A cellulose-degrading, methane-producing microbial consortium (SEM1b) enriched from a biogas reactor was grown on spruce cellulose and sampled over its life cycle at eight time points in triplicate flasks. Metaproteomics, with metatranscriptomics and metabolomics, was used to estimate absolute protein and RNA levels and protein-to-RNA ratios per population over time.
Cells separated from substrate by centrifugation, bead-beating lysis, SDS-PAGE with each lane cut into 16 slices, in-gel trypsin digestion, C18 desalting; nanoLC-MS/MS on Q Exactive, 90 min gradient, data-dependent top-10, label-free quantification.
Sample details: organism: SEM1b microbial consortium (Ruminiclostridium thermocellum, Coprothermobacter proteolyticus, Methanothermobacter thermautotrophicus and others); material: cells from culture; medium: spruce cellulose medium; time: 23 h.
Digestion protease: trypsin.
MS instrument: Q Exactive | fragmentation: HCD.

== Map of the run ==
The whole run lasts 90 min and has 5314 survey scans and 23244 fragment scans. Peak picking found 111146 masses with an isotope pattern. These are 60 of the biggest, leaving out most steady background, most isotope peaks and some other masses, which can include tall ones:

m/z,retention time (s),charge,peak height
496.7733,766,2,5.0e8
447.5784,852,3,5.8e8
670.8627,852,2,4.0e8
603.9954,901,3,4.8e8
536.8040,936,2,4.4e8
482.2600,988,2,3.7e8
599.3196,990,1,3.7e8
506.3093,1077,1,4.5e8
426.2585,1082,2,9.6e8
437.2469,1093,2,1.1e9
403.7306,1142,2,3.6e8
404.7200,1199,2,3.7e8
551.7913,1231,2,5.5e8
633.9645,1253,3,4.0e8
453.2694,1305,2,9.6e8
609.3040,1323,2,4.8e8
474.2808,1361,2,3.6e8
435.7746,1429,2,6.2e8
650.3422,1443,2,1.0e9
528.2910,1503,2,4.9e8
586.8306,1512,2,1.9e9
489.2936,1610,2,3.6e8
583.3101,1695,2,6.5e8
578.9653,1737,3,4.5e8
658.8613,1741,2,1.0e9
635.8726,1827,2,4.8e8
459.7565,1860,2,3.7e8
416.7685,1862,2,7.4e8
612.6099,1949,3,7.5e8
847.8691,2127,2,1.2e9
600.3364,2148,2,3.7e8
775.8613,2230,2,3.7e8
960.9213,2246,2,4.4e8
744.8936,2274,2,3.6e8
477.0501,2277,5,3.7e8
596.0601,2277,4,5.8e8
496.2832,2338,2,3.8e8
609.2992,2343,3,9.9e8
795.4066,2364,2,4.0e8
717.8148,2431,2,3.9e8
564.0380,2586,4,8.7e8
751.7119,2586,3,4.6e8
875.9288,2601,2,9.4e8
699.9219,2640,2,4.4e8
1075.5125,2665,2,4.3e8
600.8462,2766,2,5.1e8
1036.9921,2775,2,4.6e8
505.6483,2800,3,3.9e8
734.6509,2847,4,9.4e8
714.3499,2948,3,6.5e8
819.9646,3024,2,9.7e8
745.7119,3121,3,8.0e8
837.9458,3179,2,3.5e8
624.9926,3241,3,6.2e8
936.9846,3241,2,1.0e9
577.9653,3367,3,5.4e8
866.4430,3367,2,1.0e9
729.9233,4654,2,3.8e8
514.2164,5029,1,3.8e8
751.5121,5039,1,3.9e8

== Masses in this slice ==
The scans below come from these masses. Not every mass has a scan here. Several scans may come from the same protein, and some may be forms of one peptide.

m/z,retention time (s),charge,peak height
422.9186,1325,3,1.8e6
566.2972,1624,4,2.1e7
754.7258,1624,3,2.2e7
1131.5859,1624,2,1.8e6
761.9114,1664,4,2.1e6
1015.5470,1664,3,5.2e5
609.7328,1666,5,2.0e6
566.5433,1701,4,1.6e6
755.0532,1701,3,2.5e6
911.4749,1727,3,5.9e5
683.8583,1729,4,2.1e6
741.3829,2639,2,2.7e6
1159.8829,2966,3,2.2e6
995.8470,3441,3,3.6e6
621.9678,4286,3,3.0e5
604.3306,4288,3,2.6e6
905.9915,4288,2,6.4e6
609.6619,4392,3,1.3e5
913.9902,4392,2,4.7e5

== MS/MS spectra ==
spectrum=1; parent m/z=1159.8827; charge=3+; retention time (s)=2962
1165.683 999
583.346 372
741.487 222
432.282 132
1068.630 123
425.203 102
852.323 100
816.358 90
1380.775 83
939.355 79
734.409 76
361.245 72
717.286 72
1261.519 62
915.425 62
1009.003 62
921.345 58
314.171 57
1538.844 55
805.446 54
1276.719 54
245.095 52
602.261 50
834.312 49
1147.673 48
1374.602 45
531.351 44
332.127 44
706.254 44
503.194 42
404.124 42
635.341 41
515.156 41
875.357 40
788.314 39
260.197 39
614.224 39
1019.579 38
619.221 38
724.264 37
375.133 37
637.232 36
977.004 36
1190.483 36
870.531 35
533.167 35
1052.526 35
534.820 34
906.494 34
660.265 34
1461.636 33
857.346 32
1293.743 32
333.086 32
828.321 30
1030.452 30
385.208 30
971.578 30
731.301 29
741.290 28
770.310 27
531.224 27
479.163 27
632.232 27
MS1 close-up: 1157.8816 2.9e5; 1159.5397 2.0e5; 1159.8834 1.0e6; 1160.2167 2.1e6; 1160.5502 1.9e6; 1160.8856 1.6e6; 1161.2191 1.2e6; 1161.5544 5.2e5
Peptide: AIEAGC[+57.0215]DVVDC[+57.0215]AISPM[+15.9949]SM[+15.9949]GTSQPPTEPLVATLK [99%]
Fragment annotation:
1165.683  y11
583.346  y11++
741.487  y7
432.282  y4
1068.630  y10
425.203  int. PPTE
816.358  b8
1380.775  y13
361.245  y3
717.286  b7
1261.519  b12
915.425  b9
1009.003  y19++
314.171  b3
1538.844  y15
1276.719  y12-NH3
245.095  int. PM[+15.9949]
602.261  b6
1147.673  y11-H2O
1374.602  b13
531.351  y5
332.127  int. SPM[+15.9949]
404.124  int. AGC[+57.0215]D
635.341  int. PPTEPL
260.197  y2
375.133  int. C[+57.0215]DV
637.232  int. PM[+15.9949]SM[+15.9949]GT
977.004  y19-CH4SO++
1190.483  b11
870.531  y8
1052.526  y20++
534.820  y10++
1461.636  b14
1293.743  y12
333.086  int. GC[+57.0215]D
1030.452  b10
385.208  b4
971.578  y9
479.163  int. PM[+15.9949]SM[+15.9949]

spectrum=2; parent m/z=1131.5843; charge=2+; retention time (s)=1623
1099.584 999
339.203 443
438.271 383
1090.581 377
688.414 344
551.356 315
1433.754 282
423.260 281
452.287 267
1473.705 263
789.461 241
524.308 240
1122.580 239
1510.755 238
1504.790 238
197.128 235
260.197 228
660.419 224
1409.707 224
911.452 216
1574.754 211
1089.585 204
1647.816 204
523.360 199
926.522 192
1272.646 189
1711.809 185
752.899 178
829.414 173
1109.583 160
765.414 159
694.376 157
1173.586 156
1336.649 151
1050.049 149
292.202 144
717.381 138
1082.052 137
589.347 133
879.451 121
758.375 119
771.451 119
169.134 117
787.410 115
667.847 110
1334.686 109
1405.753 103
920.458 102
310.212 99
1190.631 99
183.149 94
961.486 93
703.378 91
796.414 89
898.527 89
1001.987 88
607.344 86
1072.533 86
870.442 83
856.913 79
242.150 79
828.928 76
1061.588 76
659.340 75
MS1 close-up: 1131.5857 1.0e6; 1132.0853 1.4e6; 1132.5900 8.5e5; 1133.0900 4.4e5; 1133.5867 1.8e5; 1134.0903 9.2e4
Peptide: VPIQLHTHYTSGVASM[+15.9949]TYLK [99%]
Fragment annotation:
1099.584  parent-CH4SO++
339.203  int. PIQ
438.271  b4
688.414  b6
551.356  b5
1433.754  b13
423.260  y3
452.287  int. PIQL
1473.705  y13
789.461  b7
524.308  y4
1122.580  parent-H2O++
1510.755  y14-CH4SO
1504.790  b14
197.128  b2
260.197  y2
660.419  a6
1409.707  y13-CH4SO
911.452  y8-NH3
1574.754  y14
1089.585  b9
1647.816  y15-CH4SO
523.360  a5
926.522  b8
1272.646  y12-CH4SO
1711.809  y15
752.899  b14++
829.414  y7
1109.583  y11-CH4SO
765.414  y7-CH4SO
694.376  y6-CH4SO
1173.586  y11
1336.649  y12
1050.049  y19-CH4SO++
292.202  b3-H2O
717.381  b13++
1082.052  y19++
589.347  int. PIQLH
758.375  y6
771.451  b7-H2O
169.134  a2
787.410  b15-H2O++
667.847  b12++
1334.686  b12
1405.753  a13
920.458  b17++
310.212  b3
1190.631  b10
796.414  b15++
898.527  a8
1001.987  b18++
607.344  y5-CH4SO
1072.533  y10
242.150  int. IQ
1061.588  a9

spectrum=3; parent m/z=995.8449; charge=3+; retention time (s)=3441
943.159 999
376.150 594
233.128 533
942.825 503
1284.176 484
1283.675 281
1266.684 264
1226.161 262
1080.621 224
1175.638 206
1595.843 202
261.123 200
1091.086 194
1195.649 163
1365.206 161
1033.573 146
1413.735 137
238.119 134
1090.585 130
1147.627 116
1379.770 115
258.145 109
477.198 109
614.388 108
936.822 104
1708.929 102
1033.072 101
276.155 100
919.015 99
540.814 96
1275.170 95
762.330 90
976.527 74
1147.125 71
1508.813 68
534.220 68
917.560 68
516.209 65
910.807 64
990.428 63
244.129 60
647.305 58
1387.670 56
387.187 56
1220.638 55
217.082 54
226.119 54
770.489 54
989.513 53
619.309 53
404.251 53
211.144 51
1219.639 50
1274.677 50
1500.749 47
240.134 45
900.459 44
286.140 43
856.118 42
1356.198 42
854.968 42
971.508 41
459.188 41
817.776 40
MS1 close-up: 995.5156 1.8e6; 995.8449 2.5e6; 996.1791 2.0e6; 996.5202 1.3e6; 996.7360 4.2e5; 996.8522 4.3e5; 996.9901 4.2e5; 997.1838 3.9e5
Peptide: GTPYDTGLDLDKLSEIADYFRPLKEK as its M+1 isotope [99%]
Fragment annotation:
943.159  y24+++ M+1
376.150  int. PYD
233.128  int. PY-CO
942.825  y24+++
1284.176  y22++ M+1
1283.675  y22++
1266.684  y10
1226.161  y21++
1080.621  y8
1175.638  y20++
1595.843  y13
261.123  int. PY
1091.086  y18++ M+1
1195.649  y9
1365.206  y23++
1033.573  y17++ M+1
1413.735  y24++
238.119  b3-H2O
1090.585  y18++
1147.627  y19++ M+1
1379.770  y11
258.145  y2-H2O
477.198  int. TPYD
614.388  y5
1708.929  y14
1033.072  y17++
276.155  y2
919.015  y15++
540.814  y8++
1275.170  y22-NH3++
976.527  y16++
1147.125  y19++
1508.813  y12
534.220  b5
917.560  y7
516.209  b5-H2O
244.129  int. DK
647.305  int. PYDTGL
387.187  int. DTGL
217.082  int. DT
770.489  y6
989.513  parent-H2O+++
404.251  y3
211.144  int. PL
1274.677  y22-H2O++
286.140  int. GLD
1356.198  y23-H2O++
854.968  y14++

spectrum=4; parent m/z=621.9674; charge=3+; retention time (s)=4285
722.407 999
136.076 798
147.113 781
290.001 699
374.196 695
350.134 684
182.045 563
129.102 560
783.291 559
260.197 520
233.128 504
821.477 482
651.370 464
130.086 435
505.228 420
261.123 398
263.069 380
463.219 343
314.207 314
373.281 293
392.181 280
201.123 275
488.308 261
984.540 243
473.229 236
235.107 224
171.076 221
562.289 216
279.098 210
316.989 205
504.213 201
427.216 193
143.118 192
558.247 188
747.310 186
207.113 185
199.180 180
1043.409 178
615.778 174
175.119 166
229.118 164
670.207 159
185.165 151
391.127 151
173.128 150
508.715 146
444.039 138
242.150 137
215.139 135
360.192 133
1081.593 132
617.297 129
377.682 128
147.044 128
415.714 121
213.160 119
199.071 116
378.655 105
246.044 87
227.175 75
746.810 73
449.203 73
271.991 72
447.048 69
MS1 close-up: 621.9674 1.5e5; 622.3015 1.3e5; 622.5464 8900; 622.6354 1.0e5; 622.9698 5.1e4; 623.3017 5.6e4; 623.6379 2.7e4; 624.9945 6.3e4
Peptide: unknown

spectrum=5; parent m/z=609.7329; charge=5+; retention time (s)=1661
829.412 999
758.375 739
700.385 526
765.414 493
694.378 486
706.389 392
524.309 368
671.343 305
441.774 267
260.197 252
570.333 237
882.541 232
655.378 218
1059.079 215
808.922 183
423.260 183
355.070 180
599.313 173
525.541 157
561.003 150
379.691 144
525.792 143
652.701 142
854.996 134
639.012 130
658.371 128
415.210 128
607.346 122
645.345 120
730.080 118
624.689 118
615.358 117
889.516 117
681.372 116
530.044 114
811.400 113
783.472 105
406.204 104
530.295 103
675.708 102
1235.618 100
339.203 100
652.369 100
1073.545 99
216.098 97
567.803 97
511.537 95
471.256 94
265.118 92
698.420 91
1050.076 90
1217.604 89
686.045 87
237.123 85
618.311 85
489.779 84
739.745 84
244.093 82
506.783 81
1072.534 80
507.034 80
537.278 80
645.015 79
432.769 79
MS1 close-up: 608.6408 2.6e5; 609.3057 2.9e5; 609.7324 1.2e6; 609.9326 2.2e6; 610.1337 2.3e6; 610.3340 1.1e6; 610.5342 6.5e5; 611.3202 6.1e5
Compared with scan 2, the neutral mass is about 782.47 Da heavier. Recurring here: scan 2's y2, y3, y4, y6, y7 and y10. Shifted by that mass, divided by the ion's charge: scan 2's b12++ to 1059.079 (b19++ here).
Peptide: ALKENVKVPIQLHTHYTSGVASM[+15.9949]TYLK [99%]
Fragment annotation:
829.412  y7
758.375  y6
765.414  y7-CH4SO
694.378  y6-CH4SO
706.389  b19+++
524.309  y4
671.343  y5
441.774  b8++
260.197  y2
570.333  b15+++
882.541  b8
655.378  b6
1059.079  b19++
423.260  y3
379.691  y6++
854.996  b15++
658.371  b17+++
415.210  y7++
607.346  y5-CH4SO
624.689  b16+++
811.400  y7-H2O
783.472  b7
406.204  y7-H2O++
339.203  int. PIQ
1073.545  y19-NH3++
216.098  int. EN-CO
471.256  int. KENV
265.118  int. YT
1050.076  b19-H2O++
237.123  int. YT-CO
244.093  int. EN
1072.534  y10
432.769  b8-H2O++

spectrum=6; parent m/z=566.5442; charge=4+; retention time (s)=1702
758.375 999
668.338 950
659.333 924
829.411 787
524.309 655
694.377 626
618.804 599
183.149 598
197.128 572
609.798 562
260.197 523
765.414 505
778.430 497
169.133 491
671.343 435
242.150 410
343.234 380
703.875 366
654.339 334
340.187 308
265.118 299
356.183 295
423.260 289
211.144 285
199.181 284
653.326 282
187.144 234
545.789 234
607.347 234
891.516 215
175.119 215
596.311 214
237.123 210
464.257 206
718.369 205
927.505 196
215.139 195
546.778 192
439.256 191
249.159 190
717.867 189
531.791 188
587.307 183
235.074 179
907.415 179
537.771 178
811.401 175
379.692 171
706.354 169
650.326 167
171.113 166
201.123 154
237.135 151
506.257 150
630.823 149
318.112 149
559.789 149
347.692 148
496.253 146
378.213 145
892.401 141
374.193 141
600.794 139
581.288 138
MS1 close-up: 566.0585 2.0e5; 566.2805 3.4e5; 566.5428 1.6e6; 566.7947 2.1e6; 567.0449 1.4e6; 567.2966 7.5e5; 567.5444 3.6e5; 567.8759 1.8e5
Relative to scan 2, the neutral mass is about 0.99 Da heavier. The peaks in common include that scan's b2, y2, y3, y4, y6 and y7. Shifted by that mass, divided by the ion's charge: scan 2's b4 to 439.256, b8 to 927.505, b12++ to 668.338, b13++ to 717.867.
Peptide: VPIQ[+0.9840]LHTHYTSGVASM[+15.9949]TYLK [95%]
Fragment annotation:
758.375  y6
668.338  b12++
659.333  b12-H2O++
829.411  y7
524.309  y4
694.377  y6-CH4SO
183.149  int. PI-CO
197.128  b2
260.197  y2
765.414  y7-CH4SO
169.133  a2
671.343  y5
340.187  int. PIQ[+0.9840]
265.118  int. YT
423.260  y3
211.144  int. PI
653.326  y5-H2O
545.789  b9++
607.347  y5-CH4SO
596.311  b10++
237.123  int. YT-CO
464.257  b8++
718.369  b13++ M+1
927.505  b8
439.256  b4
717.867  b13++
587.307  b10-H2O++
235.074  int. SM[+15.9949]
811.401  y7-H2O
379.692  y6++
706.354  b19+++
171.113  int. VA
630.823  b11-H2O++
347.692  y6-CH4SO++

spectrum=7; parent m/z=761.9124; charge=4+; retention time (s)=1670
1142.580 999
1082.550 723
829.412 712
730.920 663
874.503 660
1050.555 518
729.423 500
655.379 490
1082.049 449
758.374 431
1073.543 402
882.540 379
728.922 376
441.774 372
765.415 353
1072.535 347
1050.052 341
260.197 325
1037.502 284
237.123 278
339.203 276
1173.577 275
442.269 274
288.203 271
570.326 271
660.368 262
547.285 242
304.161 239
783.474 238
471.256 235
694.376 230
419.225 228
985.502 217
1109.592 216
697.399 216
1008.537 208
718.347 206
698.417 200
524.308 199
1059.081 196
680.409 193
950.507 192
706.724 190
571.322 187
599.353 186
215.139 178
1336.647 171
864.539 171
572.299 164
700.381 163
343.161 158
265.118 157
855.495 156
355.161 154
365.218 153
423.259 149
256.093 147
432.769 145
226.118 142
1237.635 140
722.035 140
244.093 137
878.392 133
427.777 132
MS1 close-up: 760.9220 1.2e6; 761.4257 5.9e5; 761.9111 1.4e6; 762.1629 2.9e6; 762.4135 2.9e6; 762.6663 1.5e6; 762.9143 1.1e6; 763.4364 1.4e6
The same neutral mass as scan 5, in a different charge state and at about the same time. Shared peaks include scan 5's b8++, b19++, y2, y3, y4, y6, y7 and y10.
Peptide: ALKENVKVPIQLHTHYTSGVASM[+15.9949]TYLK [99%]
Fragment annotation:
1082.550  y19++ M+1
829.412  y7
1050.555  y19-CH4SO++ M+1
655.379  b6
1082.049  y19++
758.374  y6
1073.543  y19-NH3++
882.540  b8
441.774  b8++
765.415  y7-CH4SO
1072.535  y10
1050.052  y19-CH4SO++
260.197  y2
339.203  int. PIQ
1173.577  y11
442.269  b4
783.474  b7
471.256  int. KENV
694.376  y6-CH4SO
985.502  y9
1008.537  y10-CH4SO
524.308  y4
1059.081  b19++
1336.647  y12
864.539  b8-H2O
343.161  int. ENV
423.259  y3
432.769  b8-H2O++

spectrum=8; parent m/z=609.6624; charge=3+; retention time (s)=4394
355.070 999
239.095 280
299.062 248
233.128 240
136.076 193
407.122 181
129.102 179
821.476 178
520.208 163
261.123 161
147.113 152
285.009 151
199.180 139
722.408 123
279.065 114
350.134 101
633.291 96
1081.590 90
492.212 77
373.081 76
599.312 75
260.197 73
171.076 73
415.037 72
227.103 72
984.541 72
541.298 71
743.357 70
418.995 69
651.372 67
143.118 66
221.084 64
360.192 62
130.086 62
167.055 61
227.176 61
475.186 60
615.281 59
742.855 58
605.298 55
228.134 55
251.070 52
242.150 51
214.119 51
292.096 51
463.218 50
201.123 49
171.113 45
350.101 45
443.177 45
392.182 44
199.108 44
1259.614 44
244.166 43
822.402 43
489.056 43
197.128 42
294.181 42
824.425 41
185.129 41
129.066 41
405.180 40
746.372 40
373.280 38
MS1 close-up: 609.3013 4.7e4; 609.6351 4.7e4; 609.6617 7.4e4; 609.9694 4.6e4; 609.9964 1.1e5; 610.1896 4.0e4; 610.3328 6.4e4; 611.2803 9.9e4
Peptide: DM[+31.9898]AGLLLPYVAYDLIK [85%] / anything else [15%]
Fragment annotation:
136.076  imm. Y
407.122  b4
129.102  y1-H2O
821.476  y7
520.208  b5
147.113  y1
722.408  y6
279.065  b2
350.134  int. AYD
633.291  b6
1081.590  y9
492.212  a5
260.197  y2
984.541  y8
541.298  y9++
651.372  y5
360.192  int. PYV
130.086  y1-NH3
615.281  b6-H2O
605.298  a6
251.070  a2
242.150  int. AGL
292.096  int. M[+31.9898]AG
463.218  int. AYDL
350.101  b3
392.182  int. YDL
405.180  int. M[+31.9898]AGL
746.372  b7
373.280  y3

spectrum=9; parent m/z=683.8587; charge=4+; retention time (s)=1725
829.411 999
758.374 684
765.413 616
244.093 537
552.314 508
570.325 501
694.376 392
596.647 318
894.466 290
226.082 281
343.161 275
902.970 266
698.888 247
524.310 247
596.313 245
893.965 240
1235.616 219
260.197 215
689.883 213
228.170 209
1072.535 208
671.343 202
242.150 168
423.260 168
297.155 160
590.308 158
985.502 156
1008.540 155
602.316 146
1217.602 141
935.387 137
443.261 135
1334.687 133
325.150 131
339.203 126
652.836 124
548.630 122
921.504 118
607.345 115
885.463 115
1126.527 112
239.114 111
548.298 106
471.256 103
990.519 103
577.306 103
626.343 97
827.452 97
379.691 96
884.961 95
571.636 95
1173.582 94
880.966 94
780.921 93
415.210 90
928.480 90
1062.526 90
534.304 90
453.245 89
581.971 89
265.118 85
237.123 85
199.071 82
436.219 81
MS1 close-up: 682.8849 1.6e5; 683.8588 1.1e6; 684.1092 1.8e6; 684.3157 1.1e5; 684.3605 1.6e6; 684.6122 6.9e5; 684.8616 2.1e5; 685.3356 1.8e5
Against scan 7, the neutral mass is about 312.21 Da lighter. Shared peaks include scan 7's y2, y3, y4, y6, y7, y9, y10 and y11. Shifted by that mass, divided by the ion's charge: that scan's b6 to 343.161 (b3 here), b7 to 471.256 (b4 here), b8 to 570.325 (b5 here), b19++ to 902.970 (b16++ here).
Peptide: ENVKVPIQLHTHYTSGVASM[+15.9949]TYLK [99%]
Fragment annotation:
829.411  y7
758.374  y6
765.413  y7-CH4SO
244.093  b2
552.314  b5-H2O
570.325  b5
694.376  y6-CH4SO
894.466  b16-H2O++ M+1
226.082  b2-H2O
343.161  b3
902.970  b16++
698.888  b12++
524.310  y4
893.965  b16-H2O++
260.197  y2
689.883  b12-H2O++
228.170  int. VK
1072.535  y10
671.343  y5
242.150  int. IQ
423.260  y3
985.502  y9
1008.540  y10-CH4SO
602.316  b16+++
443.261  a4
325.150  b3-H2O
339.203  int. PIQ
921.504  y9-CH4SO
607.345  y5-CH4SO
239.114  int. HT
471.256  b4
379.691  y6++
1173.582  y11
415.210  y7++
928.480  y8
453.245  b4-H2O
265.118  int. YT
237.123  int. YT-CO

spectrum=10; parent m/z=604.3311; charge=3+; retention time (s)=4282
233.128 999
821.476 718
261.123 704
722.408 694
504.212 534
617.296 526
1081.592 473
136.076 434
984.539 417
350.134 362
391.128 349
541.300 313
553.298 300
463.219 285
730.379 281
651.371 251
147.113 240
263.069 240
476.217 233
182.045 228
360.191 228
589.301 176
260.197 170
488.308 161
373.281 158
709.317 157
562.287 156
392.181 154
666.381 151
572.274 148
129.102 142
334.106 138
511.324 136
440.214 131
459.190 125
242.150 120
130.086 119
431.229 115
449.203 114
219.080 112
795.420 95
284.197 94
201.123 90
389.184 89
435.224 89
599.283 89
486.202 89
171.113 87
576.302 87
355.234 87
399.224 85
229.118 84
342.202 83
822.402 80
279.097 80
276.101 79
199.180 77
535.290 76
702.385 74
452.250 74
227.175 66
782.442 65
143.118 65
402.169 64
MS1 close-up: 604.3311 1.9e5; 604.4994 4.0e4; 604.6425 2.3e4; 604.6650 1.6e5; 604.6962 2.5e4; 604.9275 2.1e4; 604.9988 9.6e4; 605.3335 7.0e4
Against scan 8, this peptide measures about 15.99 Da lighter. The peaks in common include that scan's y2, y3, y5, y6, y7, y8, y9 and y9++. Shifted by that mass: that scan's b2 to 263.069, b3 to 334.106, b4 to 391.128, b5 to 504.212, b6 to 617.296.
Peptide: DM[+15.9949]AGLLLPYVAYDLIK [99%]
Fragment annotation:
233.128  int. PY-CO
821.476  y7
261.123  int. PY
722.408  y6
504.212  b5
617.296  b6
1081.592  y9
136.076  imm. Y
984.539  y8
350.134  int. AYD
391.128  b4
541.300  y9++
553.298  b6-CH4SO
463.219  int. AYDL
730.379  b7
651.371  y5
147.113  y1
263.069  b2
476.217  a5
360.191  int. PYV
589.301  a6
260.197  y2
488.308  y4
373.281  y3
709.317  int. PYVAYD
392.181  int. YDL
666.381  b7-CH4SO
129.102  y1-H2O
334.106  b3
440.214  b5-CH4SO
242.150  int. AGL
130.086  y1-NH3
431.229  int. PYVA
449.203  int. VAYD
219.080  int. M[+15.9949]A
284.197  int. GLL
201.123  int. DL-CO
389.184  int. M[+15.9949]AGL
599.283  b6-H2O
486.202  b5-H2O
171.113  int. GL
355.234  int. AGLL
229.118  int. DL
342.202  int. DLI
279.097  int. YD
276.101  int. M[+15.9949]AG
199.180  int. LL-CO
702.385  a7
227.175  int. LL
143.118  int. GL-CO

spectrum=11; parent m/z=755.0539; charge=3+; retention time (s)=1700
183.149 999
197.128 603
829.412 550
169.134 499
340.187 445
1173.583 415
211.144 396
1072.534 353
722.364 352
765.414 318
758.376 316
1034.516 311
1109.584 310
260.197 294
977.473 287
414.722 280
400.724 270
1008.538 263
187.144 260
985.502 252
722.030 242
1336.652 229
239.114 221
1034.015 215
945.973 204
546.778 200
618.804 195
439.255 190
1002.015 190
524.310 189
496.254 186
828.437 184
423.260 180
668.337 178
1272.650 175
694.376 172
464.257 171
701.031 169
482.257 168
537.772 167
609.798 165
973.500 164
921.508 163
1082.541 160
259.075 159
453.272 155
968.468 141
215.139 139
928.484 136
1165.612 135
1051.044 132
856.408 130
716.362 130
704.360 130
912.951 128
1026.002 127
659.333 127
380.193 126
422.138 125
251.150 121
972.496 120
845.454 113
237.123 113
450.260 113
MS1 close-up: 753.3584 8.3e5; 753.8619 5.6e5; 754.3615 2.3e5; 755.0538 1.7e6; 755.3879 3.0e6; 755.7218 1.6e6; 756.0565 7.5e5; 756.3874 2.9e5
The same neutral mass as scan 6, in a different charge state and at about the same time. Recurring here: scan 6's b4, b8++, b12++, y2, y3, y4, y6 and y7.
Peptide: VPIQ[+0.9840]LHTHYTSGVASM[+15.9949]TYLK [99%]
Fragment annotation:
197.128  b2
829.412  y7
169.134  a2
340.187  int. PIQ[+0.9840]
1173.583  y11
1072.534  y10
722.364  y19+++ M+1
765.414  y7-CH4SO
758.376  y6
1034.516  y18++ M+1
1109.584  y11-CH4SO
260.197  y2
977.473  y17++
1008.538  y10-CH4SO
985.502  y9
722.030  y19+++
1336.652  y12
1034.015  y18++
439.255  b4
1002.015  y18-CH4SO++
524.310  y4
423.260  y3
668.337  b12++
1272.650  y12-CH4SO
694.376  y6-CH4SO
464.257  b8++
921.508  y9-CH4SO
1082.541  y19++
453.272  int. PIQ[+0.9840]L
968.468  y9-NH3
928.484  y8
856.408  y15++
912.951  y16++
659.333  b12-H2O++
380.193  int. Q[+0.9840]LH

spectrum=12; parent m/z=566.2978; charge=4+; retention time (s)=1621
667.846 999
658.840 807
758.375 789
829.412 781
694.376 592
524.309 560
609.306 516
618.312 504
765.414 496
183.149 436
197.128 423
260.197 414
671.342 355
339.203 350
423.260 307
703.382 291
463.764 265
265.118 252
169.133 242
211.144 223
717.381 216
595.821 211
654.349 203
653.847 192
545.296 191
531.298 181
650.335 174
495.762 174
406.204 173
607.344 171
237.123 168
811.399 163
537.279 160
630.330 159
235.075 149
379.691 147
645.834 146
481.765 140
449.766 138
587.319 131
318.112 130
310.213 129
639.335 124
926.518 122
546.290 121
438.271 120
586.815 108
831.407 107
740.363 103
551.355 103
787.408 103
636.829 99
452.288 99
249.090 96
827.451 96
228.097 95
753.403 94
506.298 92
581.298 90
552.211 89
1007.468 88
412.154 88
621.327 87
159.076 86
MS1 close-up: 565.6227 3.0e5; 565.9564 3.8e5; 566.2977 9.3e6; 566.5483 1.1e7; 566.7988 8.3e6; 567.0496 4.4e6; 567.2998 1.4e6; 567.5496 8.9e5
Same neutral mass as scan 2, at another charge and at about the same time. The peaks in common include scan 2's b8, b12++, b13++, y2, y3, y4, y6 and y7.
Peptide: VPIQLHTHYTSGVASM[+15.9949]TYLK [99%]
Fragment annotation:
667.846  b12++
658.840  b12-H2O++
758.375  y6
829.412  y7
694.376  y6-CH4SO
524.309  y4
765.414  y7-CH4SO
183.149  int. PI-CO
197.128  b2
260.197  y2
671.342  y5
339.203  int. PIQ
423.260  y3
463.764  b8++
265.118  int. YT
169.133  a2
211.144  int. PI
717.381  b13++
595.821  b10++
545.296  b9++
406.204  y7-H2O++
607.344  y5-CH4SO
237.123  int. YT-CO
811.399  y7-H2O
630.330  b11-H2O++
235.075  int. SM[+15.9949]
379.691  y6++
587.319  b10-H2O++ M+1
310.213  b3
639.335  b11++
926.518  b8
438.271  b4
586.815  b10-H2O++
740.363  y6-H2O
551.355  b5
787.408  b15-H2O++
452.288  int. PIQL
249.090  int. M[+15.9949]T
506.298  y4-H2O
412.154  int. M[+15.9949]TY
159.076  int. AS

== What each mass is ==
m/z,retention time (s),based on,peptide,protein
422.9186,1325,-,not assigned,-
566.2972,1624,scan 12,VPIQLHTHYTSGVASM[+15.9949]TYLK,Conserved carboxylase region (A3DDA7)
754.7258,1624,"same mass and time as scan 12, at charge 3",VPIQLHTHYTSGVASM[+15.9949]TYLK,Conserved carboxylase region (A3DDA7)
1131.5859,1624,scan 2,VPIQLHTHYTSGVASM[+15.9949]TYLK,Conserved carboxylase region (A3DDA7)
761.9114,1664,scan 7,ALKENVKVPIQLHTHYTSGVASM[+15.9949]TYLK,Conserved carboxylase region (A3DDA7)
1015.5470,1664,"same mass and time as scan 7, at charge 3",ALKENVKVPIQLHTHYTSGVASM[+15.9949]TYLK,Conserved carboxylase region (A3DDA7)
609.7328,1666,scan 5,ALKENVKVPIQLHTHYTSGVASM[+15.9949]TYLK,Conserved carboxylase region (A3DDA7)
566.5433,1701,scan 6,VPIQ[+0.9840]LHTHYTSGVASM[+15.9949]TYLK,Conserved carboxylase region (A3DDA7)
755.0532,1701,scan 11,VPIQ[+0.9840]LHTHYTSGVASM[+15.9949]TYLK,Conserved carboxylase region (A3DDA7)
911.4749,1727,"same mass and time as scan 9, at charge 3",ENVKVPIQLHTHYTSGVASM[+15.9949]TYLK,Conserved carboxylase region (A3DDA7)
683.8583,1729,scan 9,ENVKVPIQLHTHYTSGVASM[+15.9949]TYLK,Conserved carboxylase region (A3DDA7)
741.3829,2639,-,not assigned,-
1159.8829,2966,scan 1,AIEAGC[+57.0215]DVVDC[+57.0215]AISPM[+15.9949]SM[+15.9949]GTSQPPTEPLVATLK,Conserved carboxylase region (A3DDA7)
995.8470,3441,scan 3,GTPYDTGLDLDKLSEIADYFRPLKEK as its M+1 isotope,Conserved carboxylase region (A3DDA7)
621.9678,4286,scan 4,not assigned,-
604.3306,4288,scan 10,DM[+15.9949]AGLLLPYVAYDLIK,Conserved carboxylase region (A3DDA7)
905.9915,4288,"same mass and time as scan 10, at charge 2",DM[+15.9949]AGLLLPYVAYDLIK,Conserved carboxylase region (A3DDA7)
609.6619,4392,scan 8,DM[+31.9898]AGLLLPYVAYDLIK,Conserved carboxylase region (A3DDA7)
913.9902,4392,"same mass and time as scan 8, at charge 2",DM[+31.9898]AGLLLPYVAYDLIK,Conserved carboxylase region (A3DDA7)

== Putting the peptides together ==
- Scans 1, 2, 3, 5, 6, 7, 8, 9, 10, 11 and 12: 6 peptides of Conserved carboxylase region (Cthe_0701, A3DDA7, Acetivibrio thermocellus). These scans cover residues 175-276 of its 465 residues.